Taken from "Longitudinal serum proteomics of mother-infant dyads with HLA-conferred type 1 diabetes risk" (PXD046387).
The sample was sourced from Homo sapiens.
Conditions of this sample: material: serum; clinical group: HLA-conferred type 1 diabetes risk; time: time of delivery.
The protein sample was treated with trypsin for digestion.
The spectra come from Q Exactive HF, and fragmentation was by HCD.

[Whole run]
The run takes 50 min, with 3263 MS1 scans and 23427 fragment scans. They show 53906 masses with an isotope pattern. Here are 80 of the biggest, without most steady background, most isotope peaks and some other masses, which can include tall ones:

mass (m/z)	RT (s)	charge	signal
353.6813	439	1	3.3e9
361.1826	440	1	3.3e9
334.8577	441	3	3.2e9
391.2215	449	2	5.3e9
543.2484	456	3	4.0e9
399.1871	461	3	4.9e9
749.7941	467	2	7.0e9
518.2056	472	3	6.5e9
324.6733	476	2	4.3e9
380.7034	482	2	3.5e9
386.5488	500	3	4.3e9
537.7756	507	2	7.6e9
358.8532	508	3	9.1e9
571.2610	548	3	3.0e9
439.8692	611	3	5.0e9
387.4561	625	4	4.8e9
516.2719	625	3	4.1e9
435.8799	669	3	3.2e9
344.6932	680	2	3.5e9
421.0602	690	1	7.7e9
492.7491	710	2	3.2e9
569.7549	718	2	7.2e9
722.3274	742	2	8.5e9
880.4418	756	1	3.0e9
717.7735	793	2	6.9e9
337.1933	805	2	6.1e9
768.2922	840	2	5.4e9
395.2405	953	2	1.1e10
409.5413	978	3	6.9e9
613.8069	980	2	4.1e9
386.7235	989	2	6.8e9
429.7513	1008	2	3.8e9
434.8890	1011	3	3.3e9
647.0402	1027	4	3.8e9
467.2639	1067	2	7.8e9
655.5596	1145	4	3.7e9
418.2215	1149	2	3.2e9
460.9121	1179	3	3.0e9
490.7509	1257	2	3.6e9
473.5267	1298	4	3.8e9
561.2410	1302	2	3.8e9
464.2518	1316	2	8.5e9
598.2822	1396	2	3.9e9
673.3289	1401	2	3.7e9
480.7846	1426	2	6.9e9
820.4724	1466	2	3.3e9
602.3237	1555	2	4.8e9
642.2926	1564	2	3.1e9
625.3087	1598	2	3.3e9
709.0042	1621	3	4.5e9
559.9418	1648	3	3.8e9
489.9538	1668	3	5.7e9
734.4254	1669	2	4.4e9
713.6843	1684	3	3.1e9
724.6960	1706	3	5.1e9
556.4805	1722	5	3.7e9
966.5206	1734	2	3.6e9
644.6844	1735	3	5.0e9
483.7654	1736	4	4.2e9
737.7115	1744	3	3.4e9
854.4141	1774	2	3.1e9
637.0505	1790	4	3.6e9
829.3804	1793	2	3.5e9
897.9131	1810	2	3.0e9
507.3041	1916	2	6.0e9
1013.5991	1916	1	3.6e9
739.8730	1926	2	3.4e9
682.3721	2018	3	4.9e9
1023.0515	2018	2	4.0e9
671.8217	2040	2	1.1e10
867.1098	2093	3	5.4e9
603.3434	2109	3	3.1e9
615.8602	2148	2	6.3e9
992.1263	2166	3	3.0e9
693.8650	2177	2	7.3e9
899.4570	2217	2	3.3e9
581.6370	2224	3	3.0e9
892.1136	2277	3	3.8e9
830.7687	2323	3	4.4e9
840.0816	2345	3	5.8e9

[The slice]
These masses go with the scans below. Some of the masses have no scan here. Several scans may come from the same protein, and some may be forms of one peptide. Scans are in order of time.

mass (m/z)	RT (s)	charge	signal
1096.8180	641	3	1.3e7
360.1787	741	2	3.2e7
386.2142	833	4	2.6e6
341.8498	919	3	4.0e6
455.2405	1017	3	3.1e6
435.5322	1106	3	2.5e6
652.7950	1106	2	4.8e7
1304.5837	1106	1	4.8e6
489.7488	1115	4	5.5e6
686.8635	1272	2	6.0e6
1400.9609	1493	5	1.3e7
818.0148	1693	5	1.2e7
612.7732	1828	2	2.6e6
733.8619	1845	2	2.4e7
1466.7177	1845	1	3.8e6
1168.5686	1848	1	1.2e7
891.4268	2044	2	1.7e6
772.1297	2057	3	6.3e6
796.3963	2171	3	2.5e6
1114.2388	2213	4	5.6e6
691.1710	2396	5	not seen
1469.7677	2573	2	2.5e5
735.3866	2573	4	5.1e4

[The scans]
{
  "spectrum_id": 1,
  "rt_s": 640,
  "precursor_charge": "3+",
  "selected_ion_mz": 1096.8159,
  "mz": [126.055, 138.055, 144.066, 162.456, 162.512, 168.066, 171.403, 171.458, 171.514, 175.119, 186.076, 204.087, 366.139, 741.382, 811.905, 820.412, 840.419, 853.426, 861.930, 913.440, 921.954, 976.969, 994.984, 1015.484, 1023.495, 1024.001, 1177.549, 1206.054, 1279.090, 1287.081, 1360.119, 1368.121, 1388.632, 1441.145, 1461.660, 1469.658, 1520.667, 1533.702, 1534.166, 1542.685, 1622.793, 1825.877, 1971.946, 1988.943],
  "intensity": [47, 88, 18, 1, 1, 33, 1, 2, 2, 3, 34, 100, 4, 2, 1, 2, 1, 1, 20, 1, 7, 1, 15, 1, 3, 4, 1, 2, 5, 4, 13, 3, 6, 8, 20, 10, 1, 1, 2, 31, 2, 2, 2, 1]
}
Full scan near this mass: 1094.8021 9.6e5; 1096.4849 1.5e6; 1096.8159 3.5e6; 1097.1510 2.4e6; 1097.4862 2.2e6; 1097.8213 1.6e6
Assignment: no reliable match

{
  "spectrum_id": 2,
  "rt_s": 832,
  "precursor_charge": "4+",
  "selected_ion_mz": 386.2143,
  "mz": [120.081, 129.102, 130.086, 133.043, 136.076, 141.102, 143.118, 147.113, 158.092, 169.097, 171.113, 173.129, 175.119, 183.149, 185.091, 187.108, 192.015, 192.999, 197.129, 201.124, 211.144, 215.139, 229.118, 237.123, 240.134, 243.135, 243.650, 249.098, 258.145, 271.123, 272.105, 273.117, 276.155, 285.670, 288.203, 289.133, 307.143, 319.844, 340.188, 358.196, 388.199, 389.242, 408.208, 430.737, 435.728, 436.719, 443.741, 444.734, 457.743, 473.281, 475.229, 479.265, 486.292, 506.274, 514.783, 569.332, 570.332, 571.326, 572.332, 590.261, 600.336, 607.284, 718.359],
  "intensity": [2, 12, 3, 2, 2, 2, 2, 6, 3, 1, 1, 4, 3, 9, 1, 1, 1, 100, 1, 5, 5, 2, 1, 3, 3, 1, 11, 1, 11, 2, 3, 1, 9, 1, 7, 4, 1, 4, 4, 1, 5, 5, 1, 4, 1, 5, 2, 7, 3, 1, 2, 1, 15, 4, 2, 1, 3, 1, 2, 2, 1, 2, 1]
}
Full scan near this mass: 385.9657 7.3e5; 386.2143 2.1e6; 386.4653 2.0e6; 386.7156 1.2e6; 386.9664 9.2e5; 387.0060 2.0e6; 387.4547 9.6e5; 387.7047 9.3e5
Assignment: C(+57.02)KVSN(+0.98)KGLPAPIEK (98%)
Matched peaks:
129.102,y1-H2O
130.086,y1-NH3
133.043,a1
147.113,y1
229.118,b4-H2O 2+
243.650,y4 2+
258.145,y2-H2O
271.123,b2-H2O
272.105,b2-NH3
276.155,y2
289.133,b2
340.188,int PIE
388.199,b3
389.242,y3
435.728,b8-H2O 2+
444.734,b8 2+
475.229,b4
486.292,y4
590.261,b5
718.359,b6

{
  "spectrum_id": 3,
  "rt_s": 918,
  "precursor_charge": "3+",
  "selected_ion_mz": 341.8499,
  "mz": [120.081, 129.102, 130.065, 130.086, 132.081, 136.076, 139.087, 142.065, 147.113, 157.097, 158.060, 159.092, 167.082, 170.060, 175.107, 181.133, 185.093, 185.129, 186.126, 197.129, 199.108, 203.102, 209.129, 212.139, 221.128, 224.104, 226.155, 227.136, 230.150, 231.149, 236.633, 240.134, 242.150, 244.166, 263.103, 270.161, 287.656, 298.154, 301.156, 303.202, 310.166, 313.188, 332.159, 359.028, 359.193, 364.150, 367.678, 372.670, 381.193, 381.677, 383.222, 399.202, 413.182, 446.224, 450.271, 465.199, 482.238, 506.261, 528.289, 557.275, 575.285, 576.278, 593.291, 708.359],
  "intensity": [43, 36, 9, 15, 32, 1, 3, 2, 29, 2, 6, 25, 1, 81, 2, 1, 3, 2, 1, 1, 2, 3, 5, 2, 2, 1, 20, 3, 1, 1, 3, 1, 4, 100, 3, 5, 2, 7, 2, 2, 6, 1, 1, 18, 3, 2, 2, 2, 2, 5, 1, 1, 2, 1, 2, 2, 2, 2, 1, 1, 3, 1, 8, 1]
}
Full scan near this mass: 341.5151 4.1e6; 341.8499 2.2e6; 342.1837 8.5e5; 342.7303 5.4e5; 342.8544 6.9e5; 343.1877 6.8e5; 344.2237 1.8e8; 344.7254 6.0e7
Assignment: WKTTFDPK at M+1 (99%)
Matched peaks:
120.081,Imm-F
129.102,y1-H2O
130.086,y1-NH3
147.113,y1
159.092,Imm-W
175.107,int TT-CO
185.093,int TT-H2O
203.102,int TT
212.139,int KT-H2O
226.155,y2-H2O
227.136,y2-NH3
230.150,int KT
244.166,y2
263.103,int FD
298.154,b2-NH3
359.193,y3
364.150,int TFD
381.677,b6-NH3 2+
399.202,b3-NH3
465.199,int TTFD
506.261,y4
708.359,y6

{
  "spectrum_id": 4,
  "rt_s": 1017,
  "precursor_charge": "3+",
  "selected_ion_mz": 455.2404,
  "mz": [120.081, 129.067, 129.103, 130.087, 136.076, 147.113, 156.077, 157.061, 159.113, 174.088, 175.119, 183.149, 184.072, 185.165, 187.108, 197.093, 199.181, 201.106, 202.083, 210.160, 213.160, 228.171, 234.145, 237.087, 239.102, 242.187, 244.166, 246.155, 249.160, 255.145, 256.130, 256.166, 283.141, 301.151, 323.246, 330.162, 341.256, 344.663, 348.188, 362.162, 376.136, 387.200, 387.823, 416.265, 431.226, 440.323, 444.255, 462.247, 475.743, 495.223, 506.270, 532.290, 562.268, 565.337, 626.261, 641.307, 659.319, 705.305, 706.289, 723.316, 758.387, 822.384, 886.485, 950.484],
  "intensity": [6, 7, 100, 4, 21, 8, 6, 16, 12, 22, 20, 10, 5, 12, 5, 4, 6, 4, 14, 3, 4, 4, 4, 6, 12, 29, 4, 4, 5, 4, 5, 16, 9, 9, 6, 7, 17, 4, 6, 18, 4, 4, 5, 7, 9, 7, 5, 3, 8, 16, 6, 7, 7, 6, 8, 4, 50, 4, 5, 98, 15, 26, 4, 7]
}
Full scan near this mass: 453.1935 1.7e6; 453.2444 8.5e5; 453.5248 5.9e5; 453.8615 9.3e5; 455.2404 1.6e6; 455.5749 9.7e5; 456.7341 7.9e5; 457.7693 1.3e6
Assignment: NSVIKVPMM(+15.99)NSK (98%)
Matched peaks:
129.103,y1-H2O
130.087,y1-NH3
147.113,y1
174.088,a2
184.072,b2-H2O
202.083,b2
234.145,y2
283.141,b3-H2O
301.151,b3
330.162,y6-CH4SO 2+
341.256,int VIK
348.188,y3
362.162,y6 2+
376.136,int PMM(+15.99)
431.226,y4-CH4SO
440.323,int VIKV
475.743,y8 2+
495.223,y4
532.290,y9 2+
562.268,y5-CH4SO
626.261,y5
659.319,y6-CH4SO
705.305,y6-H2O
706.289,y6-NH3
723.316,y6
758.387,y7-CH4SO
822.384,y7
886.485,y8-CH4SO
950.484,y8

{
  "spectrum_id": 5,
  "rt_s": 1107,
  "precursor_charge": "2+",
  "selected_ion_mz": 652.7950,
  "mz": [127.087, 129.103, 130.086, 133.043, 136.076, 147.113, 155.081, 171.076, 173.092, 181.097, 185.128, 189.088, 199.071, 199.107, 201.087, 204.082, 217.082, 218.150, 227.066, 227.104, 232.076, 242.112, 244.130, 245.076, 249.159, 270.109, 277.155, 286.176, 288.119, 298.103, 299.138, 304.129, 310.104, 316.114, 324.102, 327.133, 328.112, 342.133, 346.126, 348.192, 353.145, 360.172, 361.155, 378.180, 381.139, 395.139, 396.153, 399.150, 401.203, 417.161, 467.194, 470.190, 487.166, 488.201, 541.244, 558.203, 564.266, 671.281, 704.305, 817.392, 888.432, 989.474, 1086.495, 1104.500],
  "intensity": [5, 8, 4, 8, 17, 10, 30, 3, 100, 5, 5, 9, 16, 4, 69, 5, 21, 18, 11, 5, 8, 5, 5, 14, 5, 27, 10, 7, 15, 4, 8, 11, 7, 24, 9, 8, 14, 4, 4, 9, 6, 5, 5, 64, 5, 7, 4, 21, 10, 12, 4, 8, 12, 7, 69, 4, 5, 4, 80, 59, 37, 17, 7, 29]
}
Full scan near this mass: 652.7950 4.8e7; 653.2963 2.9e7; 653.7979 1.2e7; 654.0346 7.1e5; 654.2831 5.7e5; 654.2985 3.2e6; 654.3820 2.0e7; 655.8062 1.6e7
Assignment: AEDTALYYC(+57.02)AK (99%)
Matched peaks:
129.103,y1-H2O
130.086,y1-NH3
133.043,Imm-C(cam)
136.076,Imm-Y
147.113,y1
173.092,a2
185.128,int AL
189.088,int DT-CO
199.071,int DT-H2O
201.087,b2
204.082,int C(+57.02)A-CO
217.082,int DT
218.150,y2
227.066,int ED-H2O
232.076,int C(+57.02)A
245.076,int ED
249.159,int LY-CO
277.155,int LY
286.176,int TAL
288.119,a3
298.103,b3-H2O
299.138,int YY-CO
316.114,b3
324.102,int YC(+57.02)
327.133,int YY
328.112,int EDT-H2O
346.126,int EDT
348.192,int ALY
360.172,y3-H2O
361.155,y3-NH3
378.180,y3
395.139,int YC(+57.02)A
399.150,b4-H2O
401.203,int DTAL
417.161,b4
470.190,b5-H2O
487.166,int YYC(+57.02)
488.201,b5
541.244,y4
558.203,int YYC(+57.02)A
704.305,y5
817.392,y6
888.432,y7
989.474,y8
1086.495,y9-H2O
1104.500,y9

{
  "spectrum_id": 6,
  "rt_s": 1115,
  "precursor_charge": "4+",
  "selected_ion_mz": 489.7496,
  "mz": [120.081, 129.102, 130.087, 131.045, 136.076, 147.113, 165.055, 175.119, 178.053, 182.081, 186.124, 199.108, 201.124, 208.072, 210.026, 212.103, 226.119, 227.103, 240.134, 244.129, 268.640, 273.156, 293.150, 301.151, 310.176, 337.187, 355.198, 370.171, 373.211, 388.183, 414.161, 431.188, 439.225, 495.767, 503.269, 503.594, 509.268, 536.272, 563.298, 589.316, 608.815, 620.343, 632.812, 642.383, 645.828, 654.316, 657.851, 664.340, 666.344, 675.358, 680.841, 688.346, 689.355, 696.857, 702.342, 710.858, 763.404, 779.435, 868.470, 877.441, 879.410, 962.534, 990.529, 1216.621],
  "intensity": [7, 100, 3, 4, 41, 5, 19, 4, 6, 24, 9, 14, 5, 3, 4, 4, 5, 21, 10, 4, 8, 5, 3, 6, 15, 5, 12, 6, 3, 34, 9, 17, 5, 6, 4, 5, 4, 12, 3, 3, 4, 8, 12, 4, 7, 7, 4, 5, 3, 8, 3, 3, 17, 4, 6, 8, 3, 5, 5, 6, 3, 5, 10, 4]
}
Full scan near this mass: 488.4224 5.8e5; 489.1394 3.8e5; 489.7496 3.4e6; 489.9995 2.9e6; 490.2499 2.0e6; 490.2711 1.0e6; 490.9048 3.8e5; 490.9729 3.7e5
Assignment: (+43.01)-SGKDPNHFRPAGLPEKY (75%)
Matched peaks:
120.081,Imm-F
131.045,b1
136.076,Imm-Y
182.081,y1
226.119,int PAG
268.640,y4 2+
293.150,y2-NH3
301.151,int GKD
310.176,y2
337.187,int PEK-H2O
355.198,int PEK
414.161,b4-NH3
431.188,b4
509.268,y13 3+
536.272,y4
589.316,y10 2+
654.316,b12 2+
657.851,y11 2+
689.355,y6-NH3
702.342,b13-NH3 2+
710.858,b13 2+
763.404,y13 2+

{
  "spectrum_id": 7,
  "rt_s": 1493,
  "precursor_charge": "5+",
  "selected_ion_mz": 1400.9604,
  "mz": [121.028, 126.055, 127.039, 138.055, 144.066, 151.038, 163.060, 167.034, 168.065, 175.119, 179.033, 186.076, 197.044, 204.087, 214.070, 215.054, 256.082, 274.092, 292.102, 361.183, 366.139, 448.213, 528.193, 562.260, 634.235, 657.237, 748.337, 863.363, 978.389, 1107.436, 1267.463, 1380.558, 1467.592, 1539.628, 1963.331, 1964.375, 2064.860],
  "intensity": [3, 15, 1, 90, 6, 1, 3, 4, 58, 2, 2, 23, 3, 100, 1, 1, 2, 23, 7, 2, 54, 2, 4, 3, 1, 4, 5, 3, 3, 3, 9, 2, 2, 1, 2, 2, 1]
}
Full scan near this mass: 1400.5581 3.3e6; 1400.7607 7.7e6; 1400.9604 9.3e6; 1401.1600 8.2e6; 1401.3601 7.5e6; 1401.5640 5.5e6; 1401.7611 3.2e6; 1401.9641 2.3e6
Assignment: no peptide assigned

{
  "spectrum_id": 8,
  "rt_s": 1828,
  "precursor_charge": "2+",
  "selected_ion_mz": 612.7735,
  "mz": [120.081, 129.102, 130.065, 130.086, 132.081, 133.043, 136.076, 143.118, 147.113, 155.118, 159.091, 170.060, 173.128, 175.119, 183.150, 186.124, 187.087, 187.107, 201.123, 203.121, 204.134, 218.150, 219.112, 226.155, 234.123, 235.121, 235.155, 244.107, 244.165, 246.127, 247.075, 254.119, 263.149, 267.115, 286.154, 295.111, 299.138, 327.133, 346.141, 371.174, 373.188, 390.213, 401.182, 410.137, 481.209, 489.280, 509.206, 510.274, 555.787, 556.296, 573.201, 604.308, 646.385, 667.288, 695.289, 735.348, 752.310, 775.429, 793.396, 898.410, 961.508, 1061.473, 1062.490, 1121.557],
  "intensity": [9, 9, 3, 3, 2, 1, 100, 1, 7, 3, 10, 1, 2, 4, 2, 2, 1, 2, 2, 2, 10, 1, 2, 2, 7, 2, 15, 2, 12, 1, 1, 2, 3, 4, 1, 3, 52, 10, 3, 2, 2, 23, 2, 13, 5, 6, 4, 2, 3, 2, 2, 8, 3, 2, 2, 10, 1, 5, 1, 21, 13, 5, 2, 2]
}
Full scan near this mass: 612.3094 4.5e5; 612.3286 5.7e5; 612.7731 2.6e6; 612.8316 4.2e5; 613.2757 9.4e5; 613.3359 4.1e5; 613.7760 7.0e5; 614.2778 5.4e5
Assignment: YYYMDVWGK (99%)
Matched peaks:
129.102,y1-H2O
130.086,y1-NH3
136.076,Imm-Y
147.113,y1
159.091,Imm-W
186.124,y2-H2O
187.107,y2-NH3
204.134,y2
244.107,int WG
247.075,int MD
267.115,int YM-CO
286.154,int VW
295.111,int YM
299.138,a2
327.133,b2
346.141,int MDV
373.188,y3-NH3
390.213,y3
401.182,int DVW
410.137,int YMD
489.280,y4
509.206,int YMDV
573.201,int YYMD
604.308,y5
735.348,y6
898.410,y7
1061.473,y8

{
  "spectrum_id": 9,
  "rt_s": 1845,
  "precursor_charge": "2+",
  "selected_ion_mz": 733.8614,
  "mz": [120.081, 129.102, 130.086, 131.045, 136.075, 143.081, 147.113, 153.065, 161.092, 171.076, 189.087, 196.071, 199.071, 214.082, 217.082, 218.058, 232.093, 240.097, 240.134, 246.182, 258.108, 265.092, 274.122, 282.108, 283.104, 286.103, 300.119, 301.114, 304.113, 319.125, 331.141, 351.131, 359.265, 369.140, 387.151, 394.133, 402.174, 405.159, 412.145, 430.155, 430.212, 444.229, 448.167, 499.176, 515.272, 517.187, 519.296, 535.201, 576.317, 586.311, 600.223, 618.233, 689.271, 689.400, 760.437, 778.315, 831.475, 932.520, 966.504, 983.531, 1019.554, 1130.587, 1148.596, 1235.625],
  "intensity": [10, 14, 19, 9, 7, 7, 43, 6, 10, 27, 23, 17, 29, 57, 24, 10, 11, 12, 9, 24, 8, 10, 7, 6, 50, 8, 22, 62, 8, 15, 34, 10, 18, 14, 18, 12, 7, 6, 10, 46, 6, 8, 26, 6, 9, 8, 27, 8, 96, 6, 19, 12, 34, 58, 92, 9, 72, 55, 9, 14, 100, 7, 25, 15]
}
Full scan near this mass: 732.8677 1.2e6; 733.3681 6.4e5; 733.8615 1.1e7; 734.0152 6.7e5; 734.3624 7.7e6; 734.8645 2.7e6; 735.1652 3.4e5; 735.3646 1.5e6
Assignment: (+43.01)-STSESTAALGC(+57.02)LVK (90%)
Matched peaks:
129.102,y1-H2O
130.086,y1-NH3
131.045,b1
143.081,int AA
147.113,y1
161.092,int TS-CO
171.076,int TS-H2O
189.087,int TS
199.071,int SE-H2O
214.082,b2-H2O
217.082,int SE
218.058,int GC(+57.02)
232.093,b2
246.182,y2
274.122,int C(+57.02)L
286.103,int SES-H2O
301.114,b3-H2O
304.113,int SES
319.125,b3
331.141,int LGC(+57.02)
359.265,y3
405.159,int TSES
430.155,b4-H2O
430.212,int GC(+57.02)LV
444.229,int LGC(+57.02)L
448.167,b4
517.187,b5-H2O
519.296,y4
535.201,b5
576.317,y5
618.233,b6-H2O
689.271,b7-H2O
689.400,y6
760.437,y7
778.315,b8
831.475,y8
932.520,y9
1019.554,y10
1130.587,y11-H2O
1148.596,y11
1235.625,y12

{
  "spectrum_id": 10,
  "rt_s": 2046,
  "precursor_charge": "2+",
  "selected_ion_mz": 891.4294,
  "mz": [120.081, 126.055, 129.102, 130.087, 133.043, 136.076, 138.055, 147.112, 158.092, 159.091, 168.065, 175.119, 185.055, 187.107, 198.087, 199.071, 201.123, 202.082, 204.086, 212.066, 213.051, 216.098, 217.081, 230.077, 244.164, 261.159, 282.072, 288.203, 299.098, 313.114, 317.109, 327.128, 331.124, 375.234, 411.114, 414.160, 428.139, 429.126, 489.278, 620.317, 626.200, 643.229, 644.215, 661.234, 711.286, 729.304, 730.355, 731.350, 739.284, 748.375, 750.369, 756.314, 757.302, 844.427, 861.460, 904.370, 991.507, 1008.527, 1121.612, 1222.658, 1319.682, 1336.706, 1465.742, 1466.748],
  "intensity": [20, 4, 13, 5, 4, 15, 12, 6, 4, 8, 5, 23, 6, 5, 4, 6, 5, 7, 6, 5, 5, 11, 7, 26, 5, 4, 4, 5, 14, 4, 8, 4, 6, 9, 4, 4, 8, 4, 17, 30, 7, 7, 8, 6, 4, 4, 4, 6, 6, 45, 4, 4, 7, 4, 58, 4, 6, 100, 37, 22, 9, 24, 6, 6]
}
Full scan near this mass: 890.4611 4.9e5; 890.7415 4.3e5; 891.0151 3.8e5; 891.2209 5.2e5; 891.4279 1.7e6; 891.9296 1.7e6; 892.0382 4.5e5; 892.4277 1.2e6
Assignment: DNSKN(-17.03)SLYLQM(+15.99)NSLR (25%) / DNSKNSLYLQ(-17.03)M(+15.99)NSLR (15%)
Matched peaks, assuming the first:
136.076,Imm-Y
158.092,y1-NH3
175.119,y1
202.082,a2
212.066,b2-H2O
213.051,b2-NH3
230.077,b2
288.203,y2
299.098,b3-H2O
317.109,b3
375.234,y3
489.278,y4
1465.742,y12
1466.748,y12 13C

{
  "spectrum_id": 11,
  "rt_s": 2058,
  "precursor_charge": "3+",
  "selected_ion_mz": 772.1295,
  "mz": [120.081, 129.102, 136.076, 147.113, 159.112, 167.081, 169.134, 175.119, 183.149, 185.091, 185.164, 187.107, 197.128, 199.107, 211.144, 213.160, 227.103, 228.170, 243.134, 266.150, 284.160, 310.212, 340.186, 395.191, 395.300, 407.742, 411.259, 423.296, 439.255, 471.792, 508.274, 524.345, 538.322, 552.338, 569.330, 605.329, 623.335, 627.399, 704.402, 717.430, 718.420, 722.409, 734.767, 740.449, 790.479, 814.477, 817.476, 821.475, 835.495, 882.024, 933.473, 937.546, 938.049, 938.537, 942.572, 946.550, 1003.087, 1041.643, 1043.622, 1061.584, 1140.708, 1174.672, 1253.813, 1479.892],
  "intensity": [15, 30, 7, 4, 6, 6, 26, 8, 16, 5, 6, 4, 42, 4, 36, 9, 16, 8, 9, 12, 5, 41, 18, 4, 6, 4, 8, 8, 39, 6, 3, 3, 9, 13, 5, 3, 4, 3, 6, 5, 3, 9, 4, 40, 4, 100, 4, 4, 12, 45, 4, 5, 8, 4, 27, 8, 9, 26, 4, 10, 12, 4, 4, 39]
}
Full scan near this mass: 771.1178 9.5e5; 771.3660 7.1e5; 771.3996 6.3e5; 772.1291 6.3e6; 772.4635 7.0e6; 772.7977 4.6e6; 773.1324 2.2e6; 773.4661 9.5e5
Assignment: IPVIEPSVPELVVKPGATVTLR (99%)
Matched peaks:
159.112,int SV-CO
167.081,int PS-H2O
169.134,int PV-CO
175.119,y1
183.149,a2
185.091,int PS
185.164,int VI-CO
187.107,int SV
197.128,int PV
199.107,int EP-CO
211.144,b2
213.160,int VI
227.103,int EP
228.170,int VK
243.134,int IE
266.150,int PSV-H2O
284.160,int PSV
310.212,b3
340.186,int IEP
395.300,a4
407.742,y8 2+
423.296,b4
439.255,int PVIE
471.792,y9 2+
524.345,a5
538.322,int PELVV
552.338,b5
623.335,int PVIEPS
627.399,y12 2+
717.430,y7
718.420,b7-H2O
740.449,y14 2+
790.479,b15-H2O 2+
814.477,y8
817.476,b8-H2O
835.495,b8
882.024,y17 2+
937.546,y18-H2O 2+
938.049,y18-H2O 2+ 13C
942.572,y9
946.550,y18 2+
1003.087,y19 2+
1041.643,y10
1043.622,y20-H2O 2+
1061.584,b10
1140.708,y11
1174.672,b11
1479.892,y14

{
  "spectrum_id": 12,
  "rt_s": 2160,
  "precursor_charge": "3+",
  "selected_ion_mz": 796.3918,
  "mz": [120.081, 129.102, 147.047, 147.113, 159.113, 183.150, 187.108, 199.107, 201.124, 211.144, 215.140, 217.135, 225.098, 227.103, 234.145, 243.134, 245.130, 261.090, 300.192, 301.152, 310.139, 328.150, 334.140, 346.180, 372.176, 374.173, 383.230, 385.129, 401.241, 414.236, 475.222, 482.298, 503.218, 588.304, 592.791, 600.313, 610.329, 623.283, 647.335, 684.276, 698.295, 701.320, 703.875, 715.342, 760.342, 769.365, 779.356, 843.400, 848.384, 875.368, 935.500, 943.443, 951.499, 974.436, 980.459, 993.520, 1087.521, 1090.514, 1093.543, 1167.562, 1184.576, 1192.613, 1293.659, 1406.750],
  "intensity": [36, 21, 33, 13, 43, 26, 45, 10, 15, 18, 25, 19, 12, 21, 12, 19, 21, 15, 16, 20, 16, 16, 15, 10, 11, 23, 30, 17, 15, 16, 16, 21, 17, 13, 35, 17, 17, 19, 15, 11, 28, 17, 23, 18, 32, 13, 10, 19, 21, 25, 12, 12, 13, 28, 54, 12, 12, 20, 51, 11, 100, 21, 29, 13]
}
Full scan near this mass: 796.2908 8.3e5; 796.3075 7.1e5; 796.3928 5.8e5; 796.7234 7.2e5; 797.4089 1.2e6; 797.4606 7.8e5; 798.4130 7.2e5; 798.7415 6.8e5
Assignment: FPETLMEIEIPIVDHSTC(+57.02)QK (99%)
Matched peaks:
120.081,Imm-F
129.102,y1-H2O
147.113,y1
217.135,a2
245.130,b2
310.139,int PET-H2O
328.150,int PET
346.180,a3
372.176,int EIE
374.173,b3
475.222,b4
503.218,int MEIE
588.304,b5
592.791,y10 2+
623.283,y5
701.320,int PETLME
760.342,y6
848.384,b7
875.368,y7
974.436,y8
1087.521,y9
1090.514,b9
1184.576,y10

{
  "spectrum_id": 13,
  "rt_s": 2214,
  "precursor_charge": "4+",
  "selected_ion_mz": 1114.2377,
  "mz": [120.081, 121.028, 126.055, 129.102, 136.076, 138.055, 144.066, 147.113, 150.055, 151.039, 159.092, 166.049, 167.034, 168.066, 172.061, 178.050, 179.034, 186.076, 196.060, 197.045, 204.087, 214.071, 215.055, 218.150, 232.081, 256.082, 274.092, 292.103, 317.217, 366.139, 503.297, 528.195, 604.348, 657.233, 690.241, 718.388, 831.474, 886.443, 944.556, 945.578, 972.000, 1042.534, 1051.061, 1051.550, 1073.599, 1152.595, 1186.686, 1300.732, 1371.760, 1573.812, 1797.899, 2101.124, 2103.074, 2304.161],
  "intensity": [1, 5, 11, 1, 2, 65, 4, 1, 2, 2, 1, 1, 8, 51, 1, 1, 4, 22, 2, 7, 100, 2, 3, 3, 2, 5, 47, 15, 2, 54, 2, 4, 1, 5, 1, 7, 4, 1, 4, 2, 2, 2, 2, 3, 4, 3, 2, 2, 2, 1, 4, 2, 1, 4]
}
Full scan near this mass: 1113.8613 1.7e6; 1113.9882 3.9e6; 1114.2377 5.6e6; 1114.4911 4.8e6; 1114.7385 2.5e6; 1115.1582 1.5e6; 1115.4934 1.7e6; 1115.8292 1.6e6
Assignment: VLSNNSDANLELINTWVAK, glycosylated (about 2353 Da of glycan, composition uncertain) (90%)
Matched peaks:
129.102,y1-H2O
138.055,HexNAc fragment oxonium
144.066,HexNAc fragment oxonium
147.113,y1
159.092,Imm-W
168.066,HexNAc-2H2O oxonium
186.076,HexNAc-H2O oxonium
204.087,HexNAc oxonium
218.150,y2
317.217,y3
366.139,HexHexNAc oxonium
503.297,y4
528.195,Hex2HexNAc oxonium
604.348,y5
718.388,y6
831.474,y7
944.556,y8
1051.061,Y0 2+
1073.599,y9
1152.595,Y1 2+
1186.686,y10
1300.732,y11
1371.760,y12
1573.812,y14
2304.161,Y1

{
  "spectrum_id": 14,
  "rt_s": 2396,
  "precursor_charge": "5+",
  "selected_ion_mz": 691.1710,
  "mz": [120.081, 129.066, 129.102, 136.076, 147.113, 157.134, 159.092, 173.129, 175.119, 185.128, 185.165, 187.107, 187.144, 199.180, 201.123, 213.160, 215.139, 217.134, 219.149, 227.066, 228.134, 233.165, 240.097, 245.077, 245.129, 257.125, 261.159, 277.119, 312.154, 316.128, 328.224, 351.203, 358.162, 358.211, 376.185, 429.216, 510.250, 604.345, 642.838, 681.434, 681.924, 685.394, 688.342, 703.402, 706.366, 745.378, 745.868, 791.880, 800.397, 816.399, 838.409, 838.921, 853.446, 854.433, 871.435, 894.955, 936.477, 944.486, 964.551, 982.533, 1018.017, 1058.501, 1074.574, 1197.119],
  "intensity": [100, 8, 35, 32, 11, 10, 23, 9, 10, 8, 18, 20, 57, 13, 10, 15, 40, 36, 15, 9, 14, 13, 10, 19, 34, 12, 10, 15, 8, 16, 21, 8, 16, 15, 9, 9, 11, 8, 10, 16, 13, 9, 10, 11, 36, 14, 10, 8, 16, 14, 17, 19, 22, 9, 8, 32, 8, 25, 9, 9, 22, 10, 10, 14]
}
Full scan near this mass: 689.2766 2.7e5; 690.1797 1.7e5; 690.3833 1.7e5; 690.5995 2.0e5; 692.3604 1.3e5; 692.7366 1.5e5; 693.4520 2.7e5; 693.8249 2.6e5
Assignment: TLLVFEVQQPFLFVLWDQQHKFPVFMGR at M+2 (90%)
Matched peaks:
120.081,Imm-F
159.092,Imm-W
175.119,y1
185.165,int LV-CO
187.144,a2
213.160,int LV
215.139,b2
217.134,int PF-CO
228.134,int VQ
233.165,int FL-CO
245.129,int PF
257.125,int QQ
261.159,int FL
277.119,int FE
328.224,b3
358.211,int PFL
376.185,int VFE
510.250,y4
685.394,b6-H2O
703.402,b6
706.366,y6
745.378,y12 2+
838.409,y13 2+
853.446,y7
894.955,y14 2+
944.486,y15 2+
1018.017,y16 2+
1074.574,y17 2+

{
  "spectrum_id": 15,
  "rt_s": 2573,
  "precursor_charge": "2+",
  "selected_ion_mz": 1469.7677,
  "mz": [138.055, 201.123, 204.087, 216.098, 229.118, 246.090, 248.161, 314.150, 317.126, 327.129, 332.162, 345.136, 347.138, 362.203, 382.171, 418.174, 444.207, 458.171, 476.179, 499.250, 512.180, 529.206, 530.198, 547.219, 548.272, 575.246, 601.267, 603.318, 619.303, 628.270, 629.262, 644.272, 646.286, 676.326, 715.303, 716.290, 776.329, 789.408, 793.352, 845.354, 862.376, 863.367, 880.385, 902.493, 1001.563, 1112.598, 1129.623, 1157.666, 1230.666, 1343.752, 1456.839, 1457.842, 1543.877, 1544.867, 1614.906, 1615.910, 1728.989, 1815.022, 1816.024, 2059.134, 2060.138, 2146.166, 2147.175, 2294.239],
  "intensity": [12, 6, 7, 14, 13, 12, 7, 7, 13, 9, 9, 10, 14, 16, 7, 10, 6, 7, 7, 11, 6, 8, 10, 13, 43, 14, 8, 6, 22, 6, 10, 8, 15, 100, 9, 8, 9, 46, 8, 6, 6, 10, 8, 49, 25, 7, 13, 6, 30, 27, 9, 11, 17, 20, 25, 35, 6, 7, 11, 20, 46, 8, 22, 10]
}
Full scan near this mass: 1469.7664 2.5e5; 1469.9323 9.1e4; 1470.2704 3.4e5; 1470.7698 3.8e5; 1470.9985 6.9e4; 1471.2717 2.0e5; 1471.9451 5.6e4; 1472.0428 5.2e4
Assignment: VETNMAFSPFSIASLLTQVLLGAGENTK (99%)
Matched peaks:
201.123,a2
216.098,int TN
229.118,b2
246.090,int NM
248.161,y2
314.150,int FSP-H2O
317.126,int NMA
332.162,int FSP
347.138,int TNM
362.203,y3
418.174,int TNMA
444.207,b4
476.179,int ETNM
548.272,y5
575.246,b5
603.318,int PFSIAS
619.303,y6
628.270,b6-H2O
629.262,b6-NH3
646.286,b6
676.326,y7
776.329,b7-NH3
789.408,y8
793.352,b7
862.376,b8-H2O
863.367,b8-NH3
880.385,b8
902.493,y9
1001.563,y10
1112.598,y11-NH3
1129.623,y11
1230.666,y12
1343.752,y13
1456.839,y14
1457.842,y14 13C
1543.877,y15
1614.906,y16
1615.910,y16 13C
1815.022,y18
1816.024,y18 13C
2059.134,y20
2060.138,y20 13C
2146.166,y21

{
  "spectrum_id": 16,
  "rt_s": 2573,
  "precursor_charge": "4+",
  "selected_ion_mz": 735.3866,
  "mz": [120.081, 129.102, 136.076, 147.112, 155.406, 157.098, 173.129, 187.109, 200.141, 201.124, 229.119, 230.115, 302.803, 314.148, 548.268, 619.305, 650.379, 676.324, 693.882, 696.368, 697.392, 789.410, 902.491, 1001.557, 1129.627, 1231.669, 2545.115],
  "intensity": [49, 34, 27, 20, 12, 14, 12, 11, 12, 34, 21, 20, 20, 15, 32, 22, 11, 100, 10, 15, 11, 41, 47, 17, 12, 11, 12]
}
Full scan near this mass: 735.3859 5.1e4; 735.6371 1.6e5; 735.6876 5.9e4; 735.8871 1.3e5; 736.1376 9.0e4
The same neutral mass as scan 15, at another charge and at about the same time. Shared peaks include that scan's b2, y5, y6, y7, y8, y9, y10 and y11.
Assignment: VETNMAFSPFSIASLLTQVLLGAGENTK (90%)
Matched peaks:
120.081,Imm-F
129.102,y1-H2O
147.112,y1
201.124,a2
229.119,b2
230.115,int TQ
548.268,y5
619.305,y6
676.324,y7
789.410,y8
902.491,y9
1001.557,y10
1129.627,y11

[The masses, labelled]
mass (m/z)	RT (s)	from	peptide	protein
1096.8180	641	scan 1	no label	-
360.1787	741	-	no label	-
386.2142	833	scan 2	C(+57.02)KVSN(+0.98)KGLPAPIEK	IGHG2
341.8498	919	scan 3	WKTTFDPK at M+1	SERPING1
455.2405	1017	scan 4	NSVIKVPMM(+15.99)NSK	SERPING1
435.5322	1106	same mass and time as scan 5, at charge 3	AEDTALYYC(+57.02)AK	IGHV3-43D (or a close relative)
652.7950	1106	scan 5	AEDTALYYC(+57.02)AK	IGHV3-43D (or a close relative)
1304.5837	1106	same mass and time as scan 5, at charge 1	AEDTALYYC(+57.02)AK	IGHV3-43D (or a close relative)
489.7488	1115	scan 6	(+43.01)-SGKDPNHFRPAGLPEKY (uncertain)	SAA1, if the peptide is right
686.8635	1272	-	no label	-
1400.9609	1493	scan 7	no label	-
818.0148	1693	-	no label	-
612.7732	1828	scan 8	YYYMDVWGK	Immunoglobulin mu heavy chain (P0DOX6)
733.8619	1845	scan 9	(+43.01)-STSESTAALGC(+57.02)LVK	IGHG2 (or a close relative)
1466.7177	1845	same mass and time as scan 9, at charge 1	(+43.01)-STSESTAALGC(+57.02)LVK	IGHG2 (or a close relative)
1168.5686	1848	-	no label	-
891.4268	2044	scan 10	DNSKN(-17.03)SLYLQM(+15.99)NSLR (only a guess)	IGHV3-43D (or a close relative), if the peptide is right
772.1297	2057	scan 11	IPVIEPSVPELVVKPGATVTLR	CSF1R
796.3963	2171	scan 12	FPETLMEIEIPIVDHSTC(+57.02)QK	MASP1
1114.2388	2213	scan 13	VLSNNSDANLELINTWVAK with an N-glycan of about 2353 Da, composition not settled	SERPING1
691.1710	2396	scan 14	TLLVFEVQQPFLFVLWDQQHKFPVFMGR at M+2	SERPING1
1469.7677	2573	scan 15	VETNMAFSPFSIASLLTQVLLGAGENTK	SERPING1
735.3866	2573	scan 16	VETNMAFSPFSIASLLTQVLLGAGENTK	SERPING1

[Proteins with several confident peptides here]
- Scans 2 and 9: 2 peptides of Immunoglobulin heavy constant gamma 2 (IGHG2, P01859). These scans cover residues 17-30 and 200-213 of its 395 residues. 1 of the peptides could also come from a close relative.
- Scans 3, 4, 13, 14, 15 and 16: 5 peptides of Plasma protease C1 inhibitor (SERPING1, P05155). These scans cover residues 163-190, 250-268, 299-306, 317-328 and 467-494 of its 500 residues.